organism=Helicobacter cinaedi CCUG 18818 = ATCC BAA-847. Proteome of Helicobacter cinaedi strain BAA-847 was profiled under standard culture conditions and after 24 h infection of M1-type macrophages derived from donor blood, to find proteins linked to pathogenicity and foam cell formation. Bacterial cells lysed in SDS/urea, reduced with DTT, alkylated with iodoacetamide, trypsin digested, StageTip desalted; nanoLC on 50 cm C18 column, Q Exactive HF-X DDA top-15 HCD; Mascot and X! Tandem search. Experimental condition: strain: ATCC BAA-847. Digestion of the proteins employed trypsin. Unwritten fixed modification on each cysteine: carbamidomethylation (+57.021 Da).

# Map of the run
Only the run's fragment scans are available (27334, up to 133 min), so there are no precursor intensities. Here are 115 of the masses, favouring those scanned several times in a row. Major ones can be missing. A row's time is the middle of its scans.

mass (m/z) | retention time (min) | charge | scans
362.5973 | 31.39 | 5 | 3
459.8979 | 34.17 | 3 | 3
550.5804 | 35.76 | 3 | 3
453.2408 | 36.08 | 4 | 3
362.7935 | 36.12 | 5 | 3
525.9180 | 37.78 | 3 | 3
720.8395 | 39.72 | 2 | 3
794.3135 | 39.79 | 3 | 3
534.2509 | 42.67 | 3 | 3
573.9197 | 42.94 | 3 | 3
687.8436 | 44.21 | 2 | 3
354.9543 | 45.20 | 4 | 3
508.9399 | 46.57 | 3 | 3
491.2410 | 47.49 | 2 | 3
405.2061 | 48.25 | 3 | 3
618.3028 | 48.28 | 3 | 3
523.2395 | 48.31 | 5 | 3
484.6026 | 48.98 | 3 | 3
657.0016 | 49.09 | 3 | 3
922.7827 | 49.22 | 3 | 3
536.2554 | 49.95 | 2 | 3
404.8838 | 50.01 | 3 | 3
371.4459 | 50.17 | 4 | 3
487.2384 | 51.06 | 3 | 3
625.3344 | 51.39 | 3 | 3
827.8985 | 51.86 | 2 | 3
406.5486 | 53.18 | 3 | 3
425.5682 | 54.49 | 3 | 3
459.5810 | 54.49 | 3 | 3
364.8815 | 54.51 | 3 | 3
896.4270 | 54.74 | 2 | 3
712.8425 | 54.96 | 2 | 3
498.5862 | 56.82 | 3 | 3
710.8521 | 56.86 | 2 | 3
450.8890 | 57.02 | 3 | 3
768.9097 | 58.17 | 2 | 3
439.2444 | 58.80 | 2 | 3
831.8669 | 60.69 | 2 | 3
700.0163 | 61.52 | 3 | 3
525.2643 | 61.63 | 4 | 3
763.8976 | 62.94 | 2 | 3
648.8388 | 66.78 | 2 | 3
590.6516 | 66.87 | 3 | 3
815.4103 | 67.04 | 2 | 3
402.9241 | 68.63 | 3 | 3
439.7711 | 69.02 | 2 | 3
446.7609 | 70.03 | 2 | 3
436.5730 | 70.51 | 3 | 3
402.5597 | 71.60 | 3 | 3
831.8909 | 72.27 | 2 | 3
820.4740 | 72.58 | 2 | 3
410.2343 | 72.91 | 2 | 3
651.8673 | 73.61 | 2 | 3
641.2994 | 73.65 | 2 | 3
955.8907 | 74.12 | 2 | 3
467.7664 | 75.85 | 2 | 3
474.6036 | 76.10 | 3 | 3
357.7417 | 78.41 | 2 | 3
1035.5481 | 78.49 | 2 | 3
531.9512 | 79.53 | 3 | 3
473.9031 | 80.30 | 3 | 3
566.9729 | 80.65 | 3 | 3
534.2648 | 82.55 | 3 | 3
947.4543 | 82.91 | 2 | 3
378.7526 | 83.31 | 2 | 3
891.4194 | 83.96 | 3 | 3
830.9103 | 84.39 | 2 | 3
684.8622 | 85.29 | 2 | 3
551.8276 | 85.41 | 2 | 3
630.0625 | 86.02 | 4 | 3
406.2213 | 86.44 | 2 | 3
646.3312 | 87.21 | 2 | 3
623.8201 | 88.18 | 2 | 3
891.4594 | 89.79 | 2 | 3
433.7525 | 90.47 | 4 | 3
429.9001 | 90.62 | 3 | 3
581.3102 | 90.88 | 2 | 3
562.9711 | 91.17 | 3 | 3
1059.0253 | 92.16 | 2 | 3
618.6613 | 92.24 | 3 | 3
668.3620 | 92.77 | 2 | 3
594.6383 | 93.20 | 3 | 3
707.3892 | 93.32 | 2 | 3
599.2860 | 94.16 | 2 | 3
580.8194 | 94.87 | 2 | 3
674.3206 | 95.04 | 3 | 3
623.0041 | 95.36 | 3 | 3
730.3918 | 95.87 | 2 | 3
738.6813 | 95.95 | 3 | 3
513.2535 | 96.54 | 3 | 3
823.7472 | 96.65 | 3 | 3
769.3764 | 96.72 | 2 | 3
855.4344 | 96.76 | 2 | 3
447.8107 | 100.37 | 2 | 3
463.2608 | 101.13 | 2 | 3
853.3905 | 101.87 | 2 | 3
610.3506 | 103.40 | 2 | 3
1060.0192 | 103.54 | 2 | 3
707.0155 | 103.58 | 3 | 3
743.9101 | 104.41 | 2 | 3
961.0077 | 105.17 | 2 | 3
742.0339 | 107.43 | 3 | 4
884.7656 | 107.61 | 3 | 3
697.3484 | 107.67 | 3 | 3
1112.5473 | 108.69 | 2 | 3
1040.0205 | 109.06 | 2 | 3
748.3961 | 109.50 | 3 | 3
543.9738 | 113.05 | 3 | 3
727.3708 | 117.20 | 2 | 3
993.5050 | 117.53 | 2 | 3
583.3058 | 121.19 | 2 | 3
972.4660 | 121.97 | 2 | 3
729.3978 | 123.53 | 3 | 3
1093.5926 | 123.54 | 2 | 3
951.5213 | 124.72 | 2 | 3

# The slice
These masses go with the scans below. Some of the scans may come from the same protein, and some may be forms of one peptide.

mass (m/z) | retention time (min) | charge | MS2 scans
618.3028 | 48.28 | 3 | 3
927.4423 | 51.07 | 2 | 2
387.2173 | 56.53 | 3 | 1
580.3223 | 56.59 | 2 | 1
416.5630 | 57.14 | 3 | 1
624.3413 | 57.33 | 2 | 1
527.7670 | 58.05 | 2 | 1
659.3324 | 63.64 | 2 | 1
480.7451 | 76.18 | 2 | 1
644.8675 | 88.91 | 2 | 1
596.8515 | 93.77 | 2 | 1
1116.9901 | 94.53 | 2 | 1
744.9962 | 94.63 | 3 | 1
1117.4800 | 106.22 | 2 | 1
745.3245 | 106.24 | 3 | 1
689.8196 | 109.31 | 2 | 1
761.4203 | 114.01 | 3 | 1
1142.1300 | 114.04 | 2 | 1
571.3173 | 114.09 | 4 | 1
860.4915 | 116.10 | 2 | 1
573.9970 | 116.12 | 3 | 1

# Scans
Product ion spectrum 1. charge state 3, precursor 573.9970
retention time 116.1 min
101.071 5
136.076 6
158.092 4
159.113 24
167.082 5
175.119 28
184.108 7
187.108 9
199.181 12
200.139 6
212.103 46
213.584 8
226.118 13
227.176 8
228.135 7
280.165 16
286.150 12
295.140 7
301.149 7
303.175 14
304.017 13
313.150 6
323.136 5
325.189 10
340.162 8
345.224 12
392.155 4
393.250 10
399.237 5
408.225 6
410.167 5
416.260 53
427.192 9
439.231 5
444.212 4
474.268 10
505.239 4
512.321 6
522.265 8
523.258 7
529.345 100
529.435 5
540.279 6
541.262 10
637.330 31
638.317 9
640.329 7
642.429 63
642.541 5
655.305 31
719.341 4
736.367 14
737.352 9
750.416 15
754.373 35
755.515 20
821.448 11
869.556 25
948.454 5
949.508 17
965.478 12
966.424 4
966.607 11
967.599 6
Best hit: NPQSIDVPNLLLLQR (99%)
From: Multifunctional fusion protein (rpoB, A0ABN0B7Z4)
Marked peaks: 101.071 (imm(Q)) | 158.092 (y1-NH3) | 175.119 (y1) | 184.108 (a2) | 199.181 (int(LL-CO)) | 200.139 (int(NL-CO)) | 212.103 (b2) | 226.118 (int(PQ)) | 227.176 (int(LL)) | 228.135 (int(NL)) | 286.150 (y2-NH3) | 295.140 (int(PQS-H2O)) | 303.175 (y2) | 313.150 (int(PQS)) | 323.136 (b3-NH3) | 325.189 (int(PNL)) | 340.162 (b3) | 399.237 (y3-NH3) | 410.167 (b4-NH3) | 416.260 (y3) | 427.192 (b4) | 444.212 (int(QSID)) | 512.321 (y4-NH3) | 522.265 (b5-H2O) | 523.258 (b5-NH3) | 529.345 (y4) | 540.279 (b5) | 541.262 (int(PQSID)) | 640.329 (int(PQSIDV)) | 642.429 (y5) | 655.305 (b6) | 736.367 (b7-H2O) | 737.352 (b7-NH3) | 754.373 (b7) | 755.515 (y6) | 869.556 (y7) | 948.454 (b9-NH3) | 965.478 (b9) | 966.607 (y8)

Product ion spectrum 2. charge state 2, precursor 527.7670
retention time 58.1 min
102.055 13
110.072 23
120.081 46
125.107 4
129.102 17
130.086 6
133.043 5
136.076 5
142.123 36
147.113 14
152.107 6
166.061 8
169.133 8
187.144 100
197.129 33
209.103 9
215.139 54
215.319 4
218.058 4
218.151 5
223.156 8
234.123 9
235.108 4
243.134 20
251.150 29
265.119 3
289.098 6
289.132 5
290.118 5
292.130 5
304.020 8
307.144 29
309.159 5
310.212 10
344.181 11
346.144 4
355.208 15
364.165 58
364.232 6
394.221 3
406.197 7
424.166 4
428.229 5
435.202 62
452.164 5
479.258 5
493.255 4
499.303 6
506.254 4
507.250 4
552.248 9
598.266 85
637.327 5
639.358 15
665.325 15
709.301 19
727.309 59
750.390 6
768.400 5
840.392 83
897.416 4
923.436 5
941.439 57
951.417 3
Best hit: ITLEYAGCK (99%)
From: Multifunctional fusion protein (rpoB, A0ABN0B7Z4)
Marked peaks: 102.055 (imm(E)) | 129.102 (y1-H2O) | 130.086 (y1-NH3) | 133.043 (imm(C(cam))) | 136.076 (imm(Y)) | 147.113 (y1) | 187.144 (a2) | 197.129 (b2-H2O) | 215.139 (b2) | 218.058 (int(GC)) | 235.108 (int(YA)) | 243.134 (int(LE)) | 289.098 (int(AGC)) | 289.132 (y2-H2O) | 290.118 (y2-NH3) | 292.130 (int(YAG)) | 307.144 (y2) | 310.212 (b3-H2O) | 344.181 (int(TLE)) | 364.165 (y3) | 406.197 (int(LEY)) | 435.202 (y4) | 452.164 (int(YAGC)) | 598.266 (y5) | 709.301 (y6-H2O) | 727.309 (y6) | 840.392 (y7) | 923.436 (y8-H2O) | 941.439 (y8)
Apparently also in the isolation window: LHIDGEFEGNIHAK [z=3] - 218.151 (y2) | 251.150 (b2) | 355.208 (y3) | 364.232 (b3) | 639.358 (y6) | 665.325 (b6) | 768.400 (y7)

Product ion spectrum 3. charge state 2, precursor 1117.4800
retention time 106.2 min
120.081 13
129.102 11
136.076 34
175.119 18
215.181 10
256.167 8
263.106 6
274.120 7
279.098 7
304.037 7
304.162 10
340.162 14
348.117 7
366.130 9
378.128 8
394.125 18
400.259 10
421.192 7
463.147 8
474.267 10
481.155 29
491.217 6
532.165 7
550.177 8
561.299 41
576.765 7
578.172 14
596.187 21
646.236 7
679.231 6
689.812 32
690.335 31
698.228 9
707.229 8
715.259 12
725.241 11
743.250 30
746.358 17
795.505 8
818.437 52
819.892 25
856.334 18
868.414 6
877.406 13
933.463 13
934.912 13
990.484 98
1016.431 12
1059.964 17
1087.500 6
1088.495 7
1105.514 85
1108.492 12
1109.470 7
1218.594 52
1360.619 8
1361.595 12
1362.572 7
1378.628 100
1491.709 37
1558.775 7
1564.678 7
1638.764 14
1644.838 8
Best hit: N(deam)SYDDFLCIDGDKESGIER (99%)
From: Multifunctional fusion protein (rpoB, A0ABN0B7Z4)
Marked peaks: 120.081 (imm(F)) | 136.076 (imm(Y)) | 175.119 (y1) | 274.120 (int(LC)) | 279.098 (int(YD)) | 304.162 (y2) | 348.117 (b3-H2O) | 366.130 (b3) | 378.128 (int(DDF)) | 394.125 (int(YDD)) | 421.192 (int(FLC)) | 463.147 (b4-H2O) | 474.267 (y4) | 481.155 (b4) | 561.299 (y5) | 578.172 (b5-H2O) | 596.187 (b5) | 689.812 (y12++) | 690.335 (y6) | 715.259 (a6) | 725.241 (b6-H2O) | 743.250 (b6) | 746.358 (y13++) | 818.437 (y7) | 819.892 (y14++) | 856.334 (b7) | 877.406 (y15++) | 933.463 (y8) | 934.912 (y16++) | 990.484 (y9) | 1059.964 (y18++) | 1087.500 (y10-H2O) | 1088.495 (y10-H2O iso1) | 1105.514 (y10) | 1218.594 (y11) | 1360.619 (y12-H2O) | 1361.595 (y12-NH3) | 1378.628 (y12) | 1491.709 (y13) | 1638.764 (y14)

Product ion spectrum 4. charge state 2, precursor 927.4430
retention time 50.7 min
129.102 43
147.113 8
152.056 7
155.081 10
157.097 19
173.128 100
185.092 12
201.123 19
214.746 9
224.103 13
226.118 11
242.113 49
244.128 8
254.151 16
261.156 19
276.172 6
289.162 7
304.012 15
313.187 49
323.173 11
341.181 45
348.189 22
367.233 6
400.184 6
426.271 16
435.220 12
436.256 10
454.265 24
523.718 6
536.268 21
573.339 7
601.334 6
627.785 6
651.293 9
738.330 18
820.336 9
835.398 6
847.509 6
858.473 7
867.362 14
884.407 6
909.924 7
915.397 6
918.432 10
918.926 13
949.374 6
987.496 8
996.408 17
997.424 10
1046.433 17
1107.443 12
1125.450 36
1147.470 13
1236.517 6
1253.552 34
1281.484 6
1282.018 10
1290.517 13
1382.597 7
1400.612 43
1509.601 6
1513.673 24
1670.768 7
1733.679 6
Best hit: SPGVIFKEEESN(deam)TSSNK (99%)
From: Multifunctional fusion protein (rpoB, A0ABN0B7Z4)
Marked peaks: 129.102 (y1-H2O) | 147.113 (y1) | 155.081 (int(PG)) | 157.097 (a2) | 185.092 (b2) | 224.103 (b3-H2O) | 242.113 (b3) | 244.128 (y2-NH3) | 254.151 (int(PGV)) | 261.156 (y2) | 276.172 (int(FK)) | 313.187 (a4) | 323.173 (b4-H2O) | 341.181 (b4) | 348.189 (y3) | 367.233 (int(PGVI)) | 426.271 (a5) | 435.220 (y4) | 436.256 (b5-H2O) | 454.265 (b5) | 536.268 (y5) | 573.339 (a6) | 601.334 (b6) | 651.293 (y6) | 738.330 (y7) | 835.398 (y15++) | 858.473 (b8) | 867.362 (y8) | 918.432 (prec-H2O++) | 918.926 (prec-NH3++) | 996.408 (y9) | 1107.443 (y10-H2O) | 1125.450 (y10) | 1236.517 (y11-NH3) | 1253.552 (y11) | 1382.597 (y12-H2O) | 1400.612 (y12)

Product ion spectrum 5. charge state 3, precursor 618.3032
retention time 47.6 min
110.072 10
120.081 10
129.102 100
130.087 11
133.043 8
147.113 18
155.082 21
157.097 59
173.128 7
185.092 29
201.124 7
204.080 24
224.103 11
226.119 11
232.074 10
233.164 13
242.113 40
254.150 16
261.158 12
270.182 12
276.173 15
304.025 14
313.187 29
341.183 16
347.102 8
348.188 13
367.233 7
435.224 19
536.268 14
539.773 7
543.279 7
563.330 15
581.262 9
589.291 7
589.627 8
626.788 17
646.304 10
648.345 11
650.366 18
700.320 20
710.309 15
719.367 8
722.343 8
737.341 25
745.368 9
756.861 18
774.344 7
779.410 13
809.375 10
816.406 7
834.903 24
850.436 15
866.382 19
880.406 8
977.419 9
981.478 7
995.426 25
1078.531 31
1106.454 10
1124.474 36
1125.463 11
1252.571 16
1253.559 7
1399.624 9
Compared with scan 4, the neutral mass is about 0.98 Da lighter. Shared peaks include that scan's b2, b3, b4, y1, y2, y3, y4 and y5. Shifted by that mass: that scan's y7 to 737.341, y8 to 866.382, y9 to 995.426, y10 to 1124.474, y11 to 1252.571.
Best hit: SPGVIFKEEESNTSSNK (99%)
From: Multifunctional fusion protein (rpoB, A0ABN0B7Z4)
Marked peaks: 120.081 (imm(F)) | 129.102 (y1-H2O) | 130.087 (y1-NH3) | 147.113 (y1) | 155.082 (int(PG)) | 157.097 (a2) | 185.092 (b2) | 224.103 (b3-H2O) | 242.113 (b3) | 254.150 (int(PGV)) | 261.158 (y2) | 270.182 (int(GVI)) | 276.173 (int(FK)) | 313.187 (a4) | 341.183 (b4) | 348.188 (y3) | 367.233 (int(PGVI)) | 435.224 (y4) | 536.268 (y5) | 589.291 (y16+++) | 589.627 (y16+++ iso1) | 626.788 (y11++) | 700.320 (y12++) | 737.341 (y7) | 756.861 (y13++) | 834.903 (y15++) | 866.382 (y8) | 977.419 (y9-H2O) | 995.426 (y9) | 1106.454 (y10-H2O) | 1124.474 (y10) | 1252.571 (y11) | 1399.624 (y12)

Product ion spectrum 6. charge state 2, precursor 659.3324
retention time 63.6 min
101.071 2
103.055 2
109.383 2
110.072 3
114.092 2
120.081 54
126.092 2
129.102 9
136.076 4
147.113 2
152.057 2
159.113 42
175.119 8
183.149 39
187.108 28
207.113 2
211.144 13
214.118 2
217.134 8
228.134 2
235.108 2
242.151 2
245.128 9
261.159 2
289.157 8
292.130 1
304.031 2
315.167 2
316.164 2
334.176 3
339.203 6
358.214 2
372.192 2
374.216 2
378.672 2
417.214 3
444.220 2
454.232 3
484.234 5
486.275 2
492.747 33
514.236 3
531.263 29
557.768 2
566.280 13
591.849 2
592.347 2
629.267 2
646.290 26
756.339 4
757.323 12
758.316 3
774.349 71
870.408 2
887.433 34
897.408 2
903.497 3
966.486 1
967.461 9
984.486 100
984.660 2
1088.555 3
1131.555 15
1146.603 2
Best hit: SVFPIQDNQNR (99%)
From: Multifunctional fusion protein (rpoB, A0ABN0B7Z4)
Marked peaks: 101.071 (imm(Q)) | 120.081 (imm(F)) | 159.113 (a2) | 175.119 (y1) | 183.149 (int(PI-CO)) | 187.108 (b2) | 211.144 (int(PI)) | 217.134 (int(FP-CO)) | 242.151 (int(IQ)) | 245.128 (int(FP)) | 316.164 (b3-H2O) | 334.176 (b3) | 339.203 (int(PIQ)) | 358.214 (int(FPI)) | 378.672 (y6-H2O++) | 444.220 (y7++) | 454.232 (int(PIQD)) | 484.234 (y8-NH3++) | 492.747 (y8++) | 514.236 (y4-NH3) | 531.263 (y4) | 557.768 (y9-NH3++) | 566.280 (y9++) | 629.267 (y5-NH3) | 646.290 (y5) | 756.339 (y6-H2O) | 757.323 (y6-NH3) | 774.349 (y6) | 870.408 (y7-NH3) | 887.433 (y7) | 967.461 (y8-NH3) | 984.486 (y8) | 1131.555 (y9)

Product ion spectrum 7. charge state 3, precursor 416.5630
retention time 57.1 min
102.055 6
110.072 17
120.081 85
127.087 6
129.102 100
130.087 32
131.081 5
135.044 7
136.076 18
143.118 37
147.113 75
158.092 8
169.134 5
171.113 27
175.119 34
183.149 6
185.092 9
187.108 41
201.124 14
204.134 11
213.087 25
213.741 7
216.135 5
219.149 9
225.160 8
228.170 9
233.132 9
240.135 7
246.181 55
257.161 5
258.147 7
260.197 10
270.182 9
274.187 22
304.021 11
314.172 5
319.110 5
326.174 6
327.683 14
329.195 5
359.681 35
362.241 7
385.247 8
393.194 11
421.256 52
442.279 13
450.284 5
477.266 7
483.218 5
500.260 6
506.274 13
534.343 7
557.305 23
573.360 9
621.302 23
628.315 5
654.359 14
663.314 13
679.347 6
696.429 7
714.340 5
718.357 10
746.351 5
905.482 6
Best hit: DVKEQNIFVR (99%)
From: Multifunctional fusion protein (rpoB, A0ABN0B7Z4)
Marked peaks: 102.055 (imm(E)) | 120.081 (imm(F)) | 158.092 (y1-NH3) | 175.119 (y1) | 187.108 (a2) | 257.161 (y2-NH3) | 274.187 (y2) | 326.174 (b3-NH3) | 421.256 (y3) | 534.343 (y4) | 714.340 (b6) | 905.482 (y7)

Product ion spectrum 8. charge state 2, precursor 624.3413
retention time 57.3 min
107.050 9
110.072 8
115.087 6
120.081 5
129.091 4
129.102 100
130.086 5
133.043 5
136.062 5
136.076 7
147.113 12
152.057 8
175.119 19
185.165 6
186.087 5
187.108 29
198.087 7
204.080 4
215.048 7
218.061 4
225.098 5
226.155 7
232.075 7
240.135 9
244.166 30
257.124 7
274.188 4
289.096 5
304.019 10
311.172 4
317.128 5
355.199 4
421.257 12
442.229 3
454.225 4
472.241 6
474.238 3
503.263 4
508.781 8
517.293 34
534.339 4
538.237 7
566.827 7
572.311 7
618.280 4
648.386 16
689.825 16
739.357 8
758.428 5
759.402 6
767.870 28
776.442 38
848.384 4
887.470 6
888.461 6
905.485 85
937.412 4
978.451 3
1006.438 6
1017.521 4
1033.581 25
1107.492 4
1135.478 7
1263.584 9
The same neutral mass as scan 7, in a different charge state and at about the same time. The peaks in common include that scan's y1, y2, y3, y4 and y7.
Best hit: DVKEQNIFVR (99%)
From: Multifunctional fusion protein (rpoB, A0ABN0B7Z4)
Marked peaks: 120.081 (imm(F)) | 175.119 (y1) | 187.108 (a2) | 274.188 (y2) | 421.257 (y3) | 454.225 (b4-H2O) | 472.241 (b4) | 503.263 (int(QNIF)) | 508.781 (y8-NH3++) | 517.293 (y8++) | 534.339 (y4) | 566.827 (y9++) | 648.386 (y5) | 776.442 (y6) | 887.470 (y7-H2O) | 888.461 (y7-NH3) | 905.485 (y7) | 1033.581 (y8)

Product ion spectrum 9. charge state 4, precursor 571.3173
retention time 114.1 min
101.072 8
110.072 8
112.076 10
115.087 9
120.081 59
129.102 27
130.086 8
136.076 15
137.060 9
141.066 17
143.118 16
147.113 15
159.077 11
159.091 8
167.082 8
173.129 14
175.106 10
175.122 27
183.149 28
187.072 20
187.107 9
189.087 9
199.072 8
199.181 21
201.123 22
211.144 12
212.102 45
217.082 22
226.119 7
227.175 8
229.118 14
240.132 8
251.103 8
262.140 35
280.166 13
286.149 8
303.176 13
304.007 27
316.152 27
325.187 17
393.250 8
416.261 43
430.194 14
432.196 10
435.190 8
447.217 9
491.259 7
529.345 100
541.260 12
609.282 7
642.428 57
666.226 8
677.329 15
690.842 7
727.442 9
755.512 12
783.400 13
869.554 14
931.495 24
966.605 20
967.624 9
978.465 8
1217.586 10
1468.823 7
Compared with scan 1, this peptide measures about 562.27 Da heavier. Recurring here: scan 1's y1, y2, y3, y4, y5, y6, y7 and y8. Moved by the same mass: that scan's b6 to 1217.586 (b11 here).
Best hit: ADFTKNPQSIDVPNLLLLQR (99%)
From: Multifunctional fusion protein (rpoB, A0ABN0B7Z4)
Marked peaks: 101.072 (imm(Q)) | 120.081 (imm(F)) | 159.077 (a2) | 175.122 (y1) | 187.072 (b2) | 286.149 (y2-NH3) | 303.176 (y2) | 316.152 (int(SID)) | 325.187 (int(PNL)) | 416.261 (y3) | 435.190 (b4) | 491.259 (int(FTKN)) | 529.345 (y4) | 541.260 (int(PQSID)) | 609.282 (b11++) | 642.428 (y5) | 677.329 (b6) | 755.512 (y6) | 869.554 (y7) | 966.605 (y8) | 1217.586 (b11)

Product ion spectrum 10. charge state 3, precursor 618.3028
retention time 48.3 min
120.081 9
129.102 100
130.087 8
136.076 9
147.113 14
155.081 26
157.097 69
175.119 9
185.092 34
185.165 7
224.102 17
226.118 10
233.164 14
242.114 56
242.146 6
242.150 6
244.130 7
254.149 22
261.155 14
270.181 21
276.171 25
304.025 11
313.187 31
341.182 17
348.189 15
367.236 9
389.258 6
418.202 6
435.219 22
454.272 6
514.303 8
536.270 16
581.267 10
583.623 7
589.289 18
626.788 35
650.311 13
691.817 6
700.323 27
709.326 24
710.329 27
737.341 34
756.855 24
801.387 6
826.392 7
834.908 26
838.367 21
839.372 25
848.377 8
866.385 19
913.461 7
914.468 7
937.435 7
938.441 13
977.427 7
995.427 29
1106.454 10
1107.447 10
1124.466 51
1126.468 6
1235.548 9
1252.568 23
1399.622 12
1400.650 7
Same precursor as scan 5. Recurring here: that scan's y10, y11, y11++, y12, y12++, y13++, y15++ and y16+++.
Best hit: SPGVIFKEEESNTSSNK (99%)
From: Multifunctional fusion protein (rpoB, A0ABN0B7Z4)
Marked peaks: 120.081 (imm(F)) | 129.102 (y1-H2O) | 130.087 (y1-NH3) | 147.113 (y1) | 155.081 (int(PG)) | 157.097 (a2) | 185.092 (b2) | 224.102 (b3-H2O) | 242.114 (b3) | 244.130 (y2-NH3) | 254.149 (int(PGV)) | 261.155 (y2) | 270.181 (int(GVI)) | 276.171 (int(FK)) | 313.187 (a4) | 341.182 (b4) | 348.189 (y3) | 367.236 (int(PGVI)) | 389.258 (int(IFK)) | 435.219 (y4) | 454.272 (b5) | 514.303 (int(PGVIF)) | 536.270 (y5) | 589.289 (y16+++) | 626.788 (y11++) | 650.311 (y6) | 700.323 (y12++) | 737.341 (y7) | 756.855 (y13++) | 826.392 (y15-NH3++) | 834.908 (y15++) | 848.377 (y8-H2O) | 866.385 (y8) | 977.427 (y9-H2O) | 995.427 (y9) | 1106.454 (y10-H2O) | 1107.447 (y10-NH3) | 1124.466 (y10) | 1235.548 (y11-NH3) | 1252.568 (y11) | 1399.622 (y12)

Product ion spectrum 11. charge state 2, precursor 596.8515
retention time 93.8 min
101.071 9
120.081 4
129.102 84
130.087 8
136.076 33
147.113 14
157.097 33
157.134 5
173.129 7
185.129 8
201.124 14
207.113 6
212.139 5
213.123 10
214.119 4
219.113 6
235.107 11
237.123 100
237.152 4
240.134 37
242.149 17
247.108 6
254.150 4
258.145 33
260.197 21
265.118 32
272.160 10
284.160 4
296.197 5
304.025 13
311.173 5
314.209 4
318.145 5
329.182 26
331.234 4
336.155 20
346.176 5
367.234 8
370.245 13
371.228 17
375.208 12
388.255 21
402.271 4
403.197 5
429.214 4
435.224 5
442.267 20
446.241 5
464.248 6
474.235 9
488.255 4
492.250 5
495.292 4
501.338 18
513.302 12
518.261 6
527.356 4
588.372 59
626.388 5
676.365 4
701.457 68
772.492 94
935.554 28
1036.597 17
Best hit: GVTYAISLQIK (99%)
From: Multifunctional fusion protein (rpoB, A0ABN0B7Z4)
Marked peaks: 101.071 (imm(Q)) | 129.102 (a2) | 130.087 (y1-NH3) | 136.076 (imm(Y)) | 147.113 (y1) | 157.097 (b2) | 157.134 (int(AI-CO)) | 173.129 (int(VT-CO)) | 185.129 (int(AI)) | 201.124 (int(VT)) | 207.113 (int(YA-CO)) | 235.107 (int(YA)) | 237.123 (int(TY-CO)) | 240.134 (b3-H2O) | 242.149 (int(LQ)) | 247.108 (int(TY-H2O)) | 254.150 (int(AIS-H2O)) | 258.145 (b3) | 260.197 (y2) | 265.118 (int(TY)) | 272.160 (int(AIS)) | 296.197 (int(ISL-H2O)) | 311.173 (int(SLQ-H2O)) | 314.209 (int(ISL)) | 318.145 (int(TYA-H2O)) | 329.182 (int(SLQ)) | 336.155 (int(TYA)) | 370.245 (y3-H2O) | 371.228 (y3-NH3) | 388.255 (y3) | 403.197 (b4-H2O) | 435.224 (int(VTYA)) | 442.267 (int(ISLQ)) | 464.248 (a5) | 474.235 (b5-H2O) | 492.250 (b5) | 501.338 (y4) | 588.372 (y5) | 701.457 (y6) | 772.492 (y7) | 935.554 (y8) | 1036.597 (y9)

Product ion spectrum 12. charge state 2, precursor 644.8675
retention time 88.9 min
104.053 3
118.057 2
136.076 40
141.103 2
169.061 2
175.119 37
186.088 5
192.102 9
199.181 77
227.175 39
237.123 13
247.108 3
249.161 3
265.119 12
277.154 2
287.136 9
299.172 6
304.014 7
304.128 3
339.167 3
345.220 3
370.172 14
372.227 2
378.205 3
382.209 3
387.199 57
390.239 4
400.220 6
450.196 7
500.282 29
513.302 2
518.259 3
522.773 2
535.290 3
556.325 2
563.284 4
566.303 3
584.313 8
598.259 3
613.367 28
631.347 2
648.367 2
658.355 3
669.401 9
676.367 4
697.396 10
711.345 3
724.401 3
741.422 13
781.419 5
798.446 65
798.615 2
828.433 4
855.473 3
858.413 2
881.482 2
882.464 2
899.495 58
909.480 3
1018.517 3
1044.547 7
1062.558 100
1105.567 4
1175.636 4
Best hit: LIYTGQIIPDR (99%)
From: Multifunctional fusion protein (rpoB, A0ABN0B7Z4)
Marked peaks: 136.076 (imm(Y)) | 175.119 (y1) | 186.088 (int(GQ)) | 199.181 (a2) | 227.175 (b2) | 237.123 (int(YT-CO)) | 247.108 (int(YT-H2O)) | 249.161 (int(IY-CO)) | 265.119 (int(YT)) | 277.154 (int(IY)) | 287.136 (int(TGQ)) | 299.172 (int(GQI)) | 370.172 (y3-NH3) | 372.227 (b3-H2O) | 378.205 (int(IYT)) | 387.199 (y3) | 390.239 (b3) | 400.220 (int(TGQI)) | 450.196 (int(YTGQ)) | 500.282 (y4) | 522.773 (y9-H2O++) | 613.367 (y5) | 648.367 (a6) | 658.355 (b6-H2O) | 676.367 (b6) | 724.401 (y6-NH3) | 741.422 (y6) | 781.419 (y7-NH3) | 798.446 (y7) | 881.482 (y8-H2O) | 882.464 (y8-NH3) | 899.495 (y8) | 1044.547 (y9-H2O) | 1062.558 (y9) | 1175.636 (y10)

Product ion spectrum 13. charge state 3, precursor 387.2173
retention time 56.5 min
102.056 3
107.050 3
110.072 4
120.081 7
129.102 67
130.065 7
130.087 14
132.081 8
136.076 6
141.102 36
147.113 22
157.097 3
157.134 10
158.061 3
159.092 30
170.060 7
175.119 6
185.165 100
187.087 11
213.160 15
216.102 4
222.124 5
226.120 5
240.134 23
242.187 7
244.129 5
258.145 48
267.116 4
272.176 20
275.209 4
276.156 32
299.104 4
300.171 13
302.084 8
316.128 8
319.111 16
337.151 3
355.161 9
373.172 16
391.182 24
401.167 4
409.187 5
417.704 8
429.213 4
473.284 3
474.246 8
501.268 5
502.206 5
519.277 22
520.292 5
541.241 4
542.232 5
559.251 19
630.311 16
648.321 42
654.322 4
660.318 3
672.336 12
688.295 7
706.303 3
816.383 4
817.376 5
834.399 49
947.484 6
Best hit: LVLWEKDEK (99%)
From: Multifunctional fusion protein (rpoB, A0ABN0B7Z4)
Marked peaks: 102.056 (imm(E)) | 129.102 (y1-H2O) | 130.087 (y1-NH3) | 147.113 (y1) | 159.092 (imm(W)) | 185.165 (a2) | 187.087 (y3-H2O++) | 213.160 (b2) | 244.129 (int(KD)) | 258.145 (y2-H2O) | 272.176 (int(LW-CO)) | 276.156 (y2) | 300.171 (int(LW)) | 316.128 (int(WE)) | 373.172 (y3-H2O) | 391.182 (y3) | 409.187 (y6-NH3++) | 417.704 (y6++) | 429.213 (int(LWE)) | 474.246 (y7++) | 501.268 (y4-H2O) | 519.277 (y4) | 559.251 (int(WEKD)) | 630.311 (y5-H2O) | 648.321 (y5) | 816.383 (y6-H2O) | 817.376 (y6-NH3) | 834.399 (y6) | 947.484 (y7)

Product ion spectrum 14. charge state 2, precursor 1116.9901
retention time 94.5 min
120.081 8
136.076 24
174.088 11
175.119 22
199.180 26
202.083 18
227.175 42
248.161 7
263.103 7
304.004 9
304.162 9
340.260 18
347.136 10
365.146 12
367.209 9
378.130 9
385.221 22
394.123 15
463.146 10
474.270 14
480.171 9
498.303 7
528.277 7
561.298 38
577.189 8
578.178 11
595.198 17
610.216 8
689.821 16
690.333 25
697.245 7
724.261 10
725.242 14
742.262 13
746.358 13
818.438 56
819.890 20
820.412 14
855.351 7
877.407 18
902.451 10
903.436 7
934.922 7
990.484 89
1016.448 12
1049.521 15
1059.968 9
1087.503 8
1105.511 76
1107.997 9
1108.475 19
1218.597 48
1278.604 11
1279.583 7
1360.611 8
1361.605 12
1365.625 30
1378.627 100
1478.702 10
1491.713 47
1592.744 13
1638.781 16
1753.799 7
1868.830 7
Relative to scan 3, the neutral mass is about 0.98 Da lighter. The peaks in common include that scan's y12++, y13, y13++, y14, y14++, y15++, y16++ and y18++. Moved by the same mass: that scan's b3 to 365.146, b4 to 480.171, b5 to 595.198, b6 to 742.262, b7 to 855.351.
Best hit: NSYDDFLCIDGDKESGIER (99%)
From: Multifunctional fusion protein (rpoB, A0ABN0B7Z4)
Marked peaks: 120.081 (imm(F)) | 136.076 (imm(Y)) | 174.088 (a2) | 175.119 (y1) | 202.083 (b2) | 263.103 (int(DF)) | 304.162 (y2) | 347.136 (b3-H2O) | 365.146 (b3) | 378.130 (int(DDF)) | 394.123 (int(YDD)) | 463.146 (b4-NH3) | 474.270 (y4) | 480.171 (b4) | 561.298 (y5) | 577.189 (b5-H2O) | 578.178 (b5-NH3) | 595.198 (b5) | 689.821 (y12++) | 690.333 (y6) | 724.261 (b6-H2O) | 725.242 (b6-NH3) | 742.262 (b6) | 746.358 (y13++) | 818.438 (y7) | 819.890 (y14++) | 855.351 (b7) | 877.407 (y15++) | 934.922 (y16++) | 990.484 (y9) | 1016.448 (y17++) | 1059.968 (y18++) | 1087.503 (y10-H2O) | 1105.511 (y10) | 1108.475 (prec-NH3++) | 1218.597 (y11) | 1360.611 (y12-H2O) | 1361.605 (y12-NH3) | 1378.627 (y12) | 1491.713 (y13) | 1638.781 (y14) | 1753.799 (y15) | 1868.830 (y16)

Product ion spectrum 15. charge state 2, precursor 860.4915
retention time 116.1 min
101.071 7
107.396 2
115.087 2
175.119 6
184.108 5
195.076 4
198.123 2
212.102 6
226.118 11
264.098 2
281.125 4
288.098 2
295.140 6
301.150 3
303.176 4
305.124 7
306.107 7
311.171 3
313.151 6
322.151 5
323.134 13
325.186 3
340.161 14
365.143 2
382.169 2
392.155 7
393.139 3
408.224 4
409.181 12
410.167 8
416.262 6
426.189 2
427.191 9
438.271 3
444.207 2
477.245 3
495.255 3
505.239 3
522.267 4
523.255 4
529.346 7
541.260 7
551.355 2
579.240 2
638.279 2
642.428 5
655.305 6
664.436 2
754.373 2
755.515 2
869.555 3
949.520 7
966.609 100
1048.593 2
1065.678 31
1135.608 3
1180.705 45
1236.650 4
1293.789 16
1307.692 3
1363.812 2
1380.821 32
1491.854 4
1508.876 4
The same neutral mass as scan 1, in a different charge state and at about the same time. The peaks in common include scan 1's y1, y2, y3, y4, y5, y6, y7 and y8.
Best hit: NPQSIDVPNLLLLQR (99%)
From: Multifunctional fusion protein (rpoB, A0ABN0B7Z4)
Marked peaks: 101.071 (imm(Q)) | 175.119 (y1) | 184.108 (a2) | 195.076 (b2-NH3) | 198.123 (int(PQ-CO)) | 212.102 (b2) | 226.118 (int(PQ)) | 295.140 (int(PQS-H2O)) | 303.176 (y2) | 311.171 (int(VPN)) | 313.151 (int(PQS)) | 322.151 (b3-H2O) | 323.134 (b3-NH3) | 325.186 (int(PNL)) | 340.161 (b3) | 409.181 (b4-H2O) | 410.167 (b4-NH3) | 416.262 (y3) | 427.191 (b4) | 438.271 (int(PNLL)) | 444.207 (int(QSID)) | 522.267 (b5-H2O) | 523.255 (b5-NH3) | 529.346 (y4) | 541.260 (int(PQSID)) | 551.355 (int(PNLLL)) | 638.279 (b6-NH3) | 642.428 (y5) | 655.305 (b6) | 664.436 (int(PNLLLL)) | 754.373 (b7) | 755.515 (y6) | 869.555 (y7) | 966.609 (y8) | 1065.678 (y9) | 1180.705 (y10) | 1293.789 (y11) | 1380.821 (y12) | 1491.854 (y13-NH3) | 1508.876 (y13)

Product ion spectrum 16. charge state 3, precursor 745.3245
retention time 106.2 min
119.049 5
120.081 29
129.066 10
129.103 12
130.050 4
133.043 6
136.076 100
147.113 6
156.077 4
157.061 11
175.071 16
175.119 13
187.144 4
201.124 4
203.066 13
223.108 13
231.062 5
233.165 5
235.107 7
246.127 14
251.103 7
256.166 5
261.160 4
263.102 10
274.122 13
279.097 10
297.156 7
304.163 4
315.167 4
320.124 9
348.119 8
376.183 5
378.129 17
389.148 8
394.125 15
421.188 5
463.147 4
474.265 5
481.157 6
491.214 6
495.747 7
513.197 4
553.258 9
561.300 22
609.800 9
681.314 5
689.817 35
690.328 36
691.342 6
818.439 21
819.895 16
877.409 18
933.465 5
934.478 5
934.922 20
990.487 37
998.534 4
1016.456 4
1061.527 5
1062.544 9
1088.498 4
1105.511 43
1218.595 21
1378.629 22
Same neutral mass as scan 3, at another charge and at about the same time. The peaks in common include scan 3's y9, y10, y11, y12, y12++, y14++, y15++ and y16++.
Best hit: N(deam)SYDDFLCIDGDKESGIER (95%)
From: Multifunctional fusion protein (rpoB, A0ABN0B7Z4)
Marked peaks: 120.081 (imm(F)) | 133.043 (imm(C(cam))) | 136.076 (imm(Y)) | 175.071 (a2) | 175.119 (y1) | 203.066 (b2) | 223.108 (int(SY-CO)) | 231.062 (int(DD)) | 233.165 (int(FL-CO)) | 235.107 (int(DF-CO)) | 246.127 (int(LC-CO)) | 251.103 (int(SY)) | 261.160 (int(FL)) | 263.102 (int(DF)) | 274.122 (int(LC)) | 279.097 (int(YD)) | 304.163 (y2) | 348.119 (b3-H2O) | 378.129 (int(DDF)) | 389.148 (int(CID)) | 394.125 (int(YDD)) | 421.188 (int(FLC)) | 463.147 (b4-H2O) | 474.265 (y4) | 481.157 (b4) | 491.214 (int(DDFL)) | 495.747 (y9++) | 553.258 (y10++) | 561.300 (y5) | 609.800 (y11++) | 689.817 (y12++) | 818.439 (y7) | 819.895 (y14++) | 877.409 (y15++) | 933.465 (y8) | 934.922 (y16++) | 990.487 (y9) | 1016.456 (y17++) | 1088.498 (y10-NH3) | 1105.511 (y10) | 1218.595 (y11) | 1378.629 (y12)

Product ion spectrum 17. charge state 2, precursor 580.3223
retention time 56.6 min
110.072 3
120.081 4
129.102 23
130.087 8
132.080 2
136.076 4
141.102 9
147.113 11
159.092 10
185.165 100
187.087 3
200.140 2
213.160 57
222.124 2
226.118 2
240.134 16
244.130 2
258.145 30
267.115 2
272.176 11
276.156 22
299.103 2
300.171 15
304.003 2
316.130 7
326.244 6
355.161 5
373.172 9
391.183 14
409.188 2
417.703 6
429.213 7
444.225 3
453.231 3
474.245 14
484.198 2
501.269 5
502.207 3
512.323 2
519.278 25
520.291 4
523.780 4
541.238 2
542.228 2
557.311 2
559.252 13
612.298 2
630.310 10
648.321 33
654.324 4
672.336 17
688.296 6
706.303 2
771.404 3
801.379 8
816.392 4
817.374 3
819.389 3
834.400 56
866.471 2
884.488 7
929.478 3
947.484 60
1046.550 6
Same neutral mass as scan 13, at another charge and at about the same time. Recurring here: that scan's y2, y3, y4, y5, y6, y6++, y7 and y7++.
Best hit: LVLWEKDEK (99%)
From: Multifunctional fusion protein (rpoB, A0ABN0B7Z4)
Marked peaks: 129.102 (y1-H2O) | 130.087 (y1-NH3) | 147.113 (y1) | 159.092 (imm(W)) | 185.165 (a2) | 213.160 (b2) | 244.130 (int(KD)) | 258.145 (y2-H2O) | 272.176 (int(LW-CO)) | 276.156 (y2) | 300.171 (int(LW)) | 316.130 (int(WE)) | 326.244 (b3) | 373.172 (y3-H2O) | 391.183 (y3) | 409.188 (y6-NH3++) | 417.703 (y6++) | 429.213 (int(LWE)) | 444.225 (int(WEK)) | 474.245 (y7++) | 501.269 (y4-H2O) | 512.323 (b4) | 519.278 (y4) | 523.780 (y8++) | 557.311 (int(LWEK)) | 559.252 (int(WEKD)) | 630.310 (y5-H2O) | 648.321 (y5) | 816.392 (y6-H2O) | 817.374 (y6-NH3) | 834.400 (y6) | 866.471 (b7-H2O) | 884.488 (b7) | 929.478 (y7-H2O) | 947.484 (y7) | 1046.550 (y8)

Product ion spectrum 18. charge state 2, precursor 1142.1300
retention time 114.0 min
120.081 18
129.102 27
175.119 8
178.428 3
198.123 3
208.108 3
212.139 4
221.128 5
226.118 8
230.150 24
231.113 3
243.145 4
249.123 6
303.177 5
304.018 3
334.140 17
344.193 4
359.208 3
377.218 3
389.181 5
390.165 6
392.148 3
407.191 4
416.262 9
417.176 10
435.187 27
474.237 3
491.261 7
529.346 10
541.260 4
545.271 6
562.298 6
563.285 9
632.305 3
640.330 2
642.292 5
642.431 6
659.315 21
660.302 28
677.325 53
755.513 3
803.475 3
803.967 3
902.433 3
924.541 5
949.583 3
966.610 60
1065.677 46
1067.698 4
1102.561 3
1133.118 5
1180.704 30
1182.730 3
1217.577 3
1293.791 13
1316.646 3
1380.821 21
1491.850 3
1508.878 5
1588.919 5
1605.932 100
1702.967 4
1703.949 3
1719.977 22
Best hit: ADFTKNPQSIDVPNLLLLQR as its M+1 isotope (99%)
From: Multifunctional fusion protein (rpoB, A0ABN0B7Z4)
Marked peaks: 120.081 (imm(F)) | 175.119 (y1) | 198.123 (int(PQ-CO)) | 212.139 (int(TK-H2O)) | 221.128 (int(FT-CO)) | 226.118 (int(PQ)) | 230.150 (int(TK)) | 231.113 (int(FT-H2O)) | 243.145 (int(KN)) | 249.123 (int(FT)) | 303.177 (y2) | 334.140 (b3) | 344.193 (int(TKN)) | 359.208 (int(FTK-H2O)) | 377.218 (int(FTK)) | 407.191 (a4) | 416.262 (y3) | 417.176 (b4-H2O) | 435.187 (b4) | 491.261 (int(FTKN)) | 529.346 (y4) | 541.260 (int(PQSID)) | 545.271 (b5-H2O) | 563.285 (b5) | 640.330 (int(PQSIDV)) | 642.431 (y5) | 659.315 (b6-H2O) | 660.302 (b6-NH3) | 677.325 (b6) | 755.513 (y6) | 803.475 (y14++) | 902.433 (b8) | 924.541 (y16++) | 949.583 (y8-NH3) | 966.610 (y8) | 1065.677 (y9) | 1102.561 (b10) | 1133.118 (prec-NH3++) | 1180.704 (y10) | 1217.577 (b11) | 1293.791 (y11) | 1316.646 (b12) | 1380.821 (y12) | 1491.850 (y13-NH3) | 1508.878 (y13) | 1588.919 (y14-NH3) | 1605.932 (y14) | 1719.977 (y15)

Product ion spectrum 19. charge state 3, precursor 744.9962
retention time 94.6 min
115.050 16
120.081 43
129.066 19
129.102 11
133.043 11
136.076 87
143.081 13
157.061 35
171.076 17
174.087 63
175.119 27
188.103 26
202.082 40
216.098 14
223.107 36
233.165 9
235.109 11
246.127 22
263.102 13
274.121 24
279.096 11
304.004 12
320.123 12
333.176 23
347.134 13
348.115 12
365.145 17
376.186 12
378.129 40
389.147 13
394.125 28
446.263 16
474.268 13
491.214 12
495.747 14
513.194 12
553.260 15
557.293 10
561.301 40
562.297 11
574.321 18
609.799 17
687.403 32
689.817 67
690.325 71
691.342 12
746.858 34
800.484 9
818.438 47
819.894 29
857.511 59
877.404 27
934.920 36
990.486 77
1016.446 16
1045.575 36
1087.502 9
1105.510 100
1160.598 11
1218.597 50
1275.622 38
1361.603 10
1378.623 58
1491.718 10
The same neutral mass as scan 14, in a different charge state and at about the same time. Recurring here: that scan's y11, y12, y12++, y13, y14++, y15++, y16++ and y17++.
Best hit: NSYDDFLCIDGDKESGIER (99%)
From: Multifunctional fusion protein (rpoB, A0ABN0B7Z4)
Marked peaks: 120.081 (imm(F)) | 133.043 (imm(C(cam))) | 136.076 (imm(Y)) | 174.087 (a2) | 175.119 (y1) | 202.082 (b2) | 235.109 (int(DF-CO)) | 246.127 (int(LC-CO)) | 263.102 (int(DF)) | 274.121 (int(LC)) | 279.096 (int(YD)) | 347.134 (b3-H2O) | 348.115 (b3-NH3) | 365.145 (b3) | 376.186 (int(DFL)) | 378.129 (int(DDF)) | 389.147 (int(CID)) | 394.125 (int(YDD)) | 474.268 (y4) | 491.214 (int(DDFL)) | 495.747 (y9++) | 553.260 (y10++) | 561.301 (y5) | 609.799 (y11++) | 689.817 (y12++) | 690.325 (y12++ iso1) | 818.438 (y7) | 819.894 (y14++) | 877.404 (y15++) | 934.920 (y16++) | 990.486 (y9) | 1016.446 (y17++) | 1087.502 (y10-H2O) | 1105.510 (y10) | 1218.597 (y11) | 1361.603 (y12-NH3) | 1378.623 (y12) | 1491.718 (y13)

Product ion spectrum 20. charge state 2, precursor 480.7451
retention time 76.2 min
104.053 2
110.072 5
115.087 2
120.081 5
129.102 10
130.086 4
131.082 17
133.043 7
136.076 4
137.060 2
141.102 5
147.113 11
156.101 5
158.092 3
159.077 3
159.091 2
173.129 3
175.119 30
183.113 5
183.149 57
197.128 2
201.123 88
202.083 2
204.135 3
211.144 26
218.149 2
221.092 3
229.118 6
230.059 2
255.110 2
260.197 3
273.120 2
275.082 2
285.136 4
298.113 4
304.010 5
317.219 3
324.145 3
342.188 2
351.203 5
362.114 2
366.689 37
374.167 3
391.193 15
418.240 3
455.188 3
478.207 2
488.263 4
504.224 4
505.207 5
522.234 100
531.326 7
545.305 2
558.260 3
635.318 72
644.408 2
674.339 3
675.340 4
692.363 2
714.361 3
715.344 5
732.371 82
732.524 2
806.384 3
Best hit: DIPLMTDR (99%)
From: Multifunctional fusion protein (rpoB, A0ABN0B7Z4)
Marked peaks: 104.053 (imm(M)) | 158.092 (y1-NH3) | 175.119 (y1) | 183.149 (int(IP-CO)) | 201.123 (a2) | 211.144 (int(IP)) | 229.118 (b2) | 273.120 (y2-NH3) | 366.689 (y6++) | 374.167 (y3-NH3) | 391.193 (y3) | 504.224 (y4-H2O) | 505.207 (y4-NH3) | 522.234 (y4) | 558.260 (int(PLMTD)) | 635.318 (y5) | 714.361 (y6-H2O) | 715.344 (y6-NH3) | 732.371 (y6)

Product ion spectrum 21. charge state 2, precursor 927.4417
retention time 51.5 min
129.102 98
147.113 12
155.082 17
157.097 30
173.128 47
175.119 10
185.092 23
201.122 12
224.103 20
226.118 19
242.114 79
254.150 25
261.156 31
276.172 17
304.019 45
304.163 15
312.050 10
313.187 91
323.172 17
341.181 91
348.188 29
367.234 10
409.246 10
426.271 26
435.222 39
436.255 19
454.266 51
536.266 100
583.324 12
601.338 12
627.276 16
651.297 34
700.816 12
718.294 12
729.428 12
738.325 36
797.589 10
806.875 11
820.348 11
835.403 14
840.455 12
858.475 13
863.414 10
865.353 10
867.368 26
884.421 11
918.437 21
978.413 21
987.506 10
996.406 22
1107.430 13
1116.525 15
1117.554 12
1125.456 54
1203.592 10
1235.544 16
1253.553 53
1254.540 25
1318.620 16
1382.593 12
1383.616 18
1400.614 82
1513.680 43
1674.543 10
The same precursor as scan 4. Recurring here: that scan's y6, y7, y8, y9, y10, y11, y12 and y15++.
Best hit: SPGVIFKEEESN(deam)TSSNK (99%)
From: Multifunctional fusion protein (rpoB, A0ABN0B7Z4)
Marked peaks: 129.102 (y1-H2O) | 147.113 (y1) | 155.082 (int(PG)) | 157.097 (a2) | 185.092 (b2) | 224.103 (b3-H2O) | 242.114 (b3) | 254.150 (int(PGV)) | 261.156 (y2) | 276.172 (int(FK)) | 313.187 (a4) | 323.172 (b4-H2O) | 341.181 (b4) | 348.188 (y3) | 367.234 (int(PGVI)) | 426.271 (a5) | 435.222 (y4) | 436.255 (b5-H2O) | 454.266 (b5) | 536.266 (y5) | 583.324 (b6-H2O) | 601.338 (b6) | 627.276 (y11++) | 651.297 (y6) | 700.816 (y12++) | 729.428 (b7) | 738.325 (y7) | 806.875 (y14++) | 835.403 (y15++) | 840.455 (b8-H2O) | 858.475 (b8) | 867.368 (y8) | 918.437 (prec-H2O++) | 978.413 (y9-H2O) | 987.506 (b9) | 996.406 (y9) | 1107.430 (y10-H2O) | 1125.456 (y10) | 1203.592 (b11) | 1235.544 (y11-H2O) | 1253.553 (y11) | 1318.620 (b12) | 1382.593 (y12-H2O) | 1383.616 (y12-NH3) | 1400.614 (y12) | 1513.680 (y13)

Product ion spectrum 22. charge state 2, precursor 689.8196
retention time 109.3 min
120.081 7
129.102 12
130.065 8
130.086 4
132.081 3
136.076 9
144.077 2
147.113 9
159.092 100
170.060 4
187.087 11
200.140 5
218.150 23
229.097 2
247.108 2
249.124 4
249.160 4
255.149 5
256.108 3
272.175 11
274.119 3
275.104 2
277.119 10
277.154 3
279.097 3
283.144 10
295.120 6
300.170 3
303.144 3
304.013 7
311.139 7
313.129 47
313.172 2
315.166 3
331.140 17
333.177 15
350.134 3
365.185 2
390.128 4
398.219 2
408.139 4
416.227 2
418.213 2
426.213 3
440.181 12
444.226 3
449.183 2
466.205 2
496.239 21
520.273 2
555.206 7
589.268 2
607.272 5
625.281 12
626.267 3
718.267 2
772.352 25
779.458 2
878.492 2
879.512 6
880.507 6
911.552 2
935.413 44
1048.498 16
Best hit: GSWLYFEYDAK (99%)
From: Multifunctional fusion protein (rpoB, A0ABN0B7Z4)
Marked peaks: 120.081 (imm(F)) | 129.102 (y1-H2O) | 130.086 (y1-NH3) | 136.076 (imm(Y)) | 147.113 (y1) | 159.092 (imm(W)) | 200.140 (y2-H2O) | 218.150 (y2) | 249.124 (int(FE-CO)) | 249.160 (int(LY-CO)) | 256.108 (int(SW-H2O)) | 272.175 (int(WL-CO)) | 274.119 (int(SW)) | 277.119 (int(FE)) | 277.154 (int(LY)) | 279.097 (int(YD)) | 283.144 (int(YF-CO)) | 300.170 (int(WL)) | 303.144 (a3) | 311.139 (int(YF)) | 313.129 (b3-H2O) | 315.166 (y3-H2O) | 331.140 (b3) | 333.177 (y3) | 350.134 (int(YDA)) | 390.128 (int(EYD-H2O)) | 408.139 (int(EYD)) | 416.227 (a4) | 426.213 (b4-H2O) | 440.181 (int(YFE)) | 444.226 (b4) | 496.239 (y4) | 555.206 (int(FEYD)) | 607.272 (y5-H2O) | 625.281 (y5) | 772.352 (y6) | 935.413 (y7) | 1048.498 (y8)

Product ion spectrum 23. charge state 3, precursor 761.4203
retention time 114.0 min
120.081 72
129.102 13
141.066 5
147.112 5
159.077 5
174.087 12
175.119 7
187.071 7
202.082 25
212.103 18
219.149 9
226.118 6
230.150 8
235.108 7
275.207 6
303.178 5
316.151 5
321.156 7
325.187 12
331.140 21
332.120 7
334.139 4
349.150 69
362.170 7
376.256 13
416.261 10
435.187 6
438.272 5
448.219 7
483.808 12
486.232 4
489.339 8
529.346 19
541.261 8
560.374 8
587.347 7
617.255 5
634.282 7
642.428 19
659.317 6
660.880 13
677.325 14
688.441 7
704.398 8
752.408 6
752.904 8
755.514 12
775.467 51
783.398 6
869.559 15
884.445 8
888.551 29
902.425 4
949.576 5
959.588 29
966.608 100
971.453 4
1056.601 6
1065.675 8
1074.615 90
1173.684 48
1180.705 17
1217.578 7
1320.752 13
The same neutral mass as scan 9, in a different charge state and at about the same time. Recurring here: scan 9's y1, y2, y3, y4, y5, y6, y7 and y8.
Best hit: ADFTKNPQSIDVPNLLLLQR (99%)
From: Multifunctional fusion protein (rpoB, A0ABN0B7Z4)
Marked peaks: 120.081 (imm(F)) | 159.077 (a2) | 175.119 (y1) | 187.071 (b2) | 303.178 (y2) | 316.151 (int(SID)) | 325.187 (int(PNL)) | 334.139 (b3) | 416.261 (y3) | 435.187 (b4) | 438.272 (int(PNLL)) | 483.808 (y8++) | 486.232 (b9-H2O++) | 529.346 (y4) | 541.261 (int(PQSID)) | 642.428 (y5) | 659.317 (b6-H2O) | 677.325 (b6) | 755.514 (y6) | 869.559 (y7) | 949.576 (y8-NH3) | 966.608 (y8) | 971.453 (b9-H2O) | 1065.675 (y9) | 1180.705 (y10) | 1217.578 (b11)

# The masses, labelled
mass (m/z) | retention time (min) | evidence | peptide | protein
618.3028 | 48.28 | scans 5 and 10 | SPGVIFKEEESNTSSNK | rpoB
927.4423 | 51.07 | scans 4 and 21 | SPGVIFKEEESN(deam)TSSNK | rpoB
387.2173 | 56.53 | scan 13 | LVLWEKDEK | rpoB
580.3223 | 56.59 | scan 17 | LVLWEKDEK | rpoB
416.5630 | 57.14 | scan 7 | DVKEQNIFVR | rpoB
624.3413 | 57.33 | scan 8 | DVKEQNIFVR | rpoB
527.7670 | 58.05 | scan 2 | ITLEYAGCK | rpoB
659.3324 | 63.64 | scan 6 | SVFPIQDNQNR | rpoB
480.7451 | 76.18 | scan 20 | DIPLMTDR | rpoB
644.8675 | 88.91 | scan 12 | LIYTGQIIPDR | rpoB
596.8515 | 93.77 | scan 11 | GVTYAISLQIK | rpoB
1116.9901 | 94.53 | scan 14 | NSYDDFLCIDGDKESGIER | rpoB
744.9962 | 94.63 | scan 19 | NSYDDFLCIDGDKESGIER | rpoB
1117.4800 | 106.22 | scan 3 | N(deam)SYDDFLCIDGDKESGIER | rpoB
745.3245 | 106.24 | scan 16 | N(deam)SYDDFLCIDGDKESGIER | rpoB
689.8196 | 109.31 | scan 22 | GSWLYFEYDAK | rpoB
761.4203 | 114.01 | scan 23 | ADFTKNPQSIDVPNLLLLQR | rpoB
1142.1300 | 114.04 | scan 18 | ADFTKNPQSIDVPNLLLLQR as its M+1 isotope | rpoB
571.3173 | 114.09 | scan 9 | ADFTKNPQSIDVPNLLLLQR | rpoB
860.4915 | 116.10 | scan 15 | NPQSIDVPNLLLLQR | rpoB
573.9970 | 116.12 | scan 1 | NPQSIDVPNLLLLQR | rpoB

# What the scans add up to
- Scans 1, 2, 3, 4, 5, 6, 7, 8, 9, 10, 11, 12, 13, 14, 15, 16, 17, 18, 19, 20, 21, 22 and 23: 12 peptides of Multifunctional fusion protein (rpoB, A0ABN0B7Z4). These scans cover residues 13-51, 55-74, 89-99, 102-110, 119-136 and 155-193 of its 2891 residues.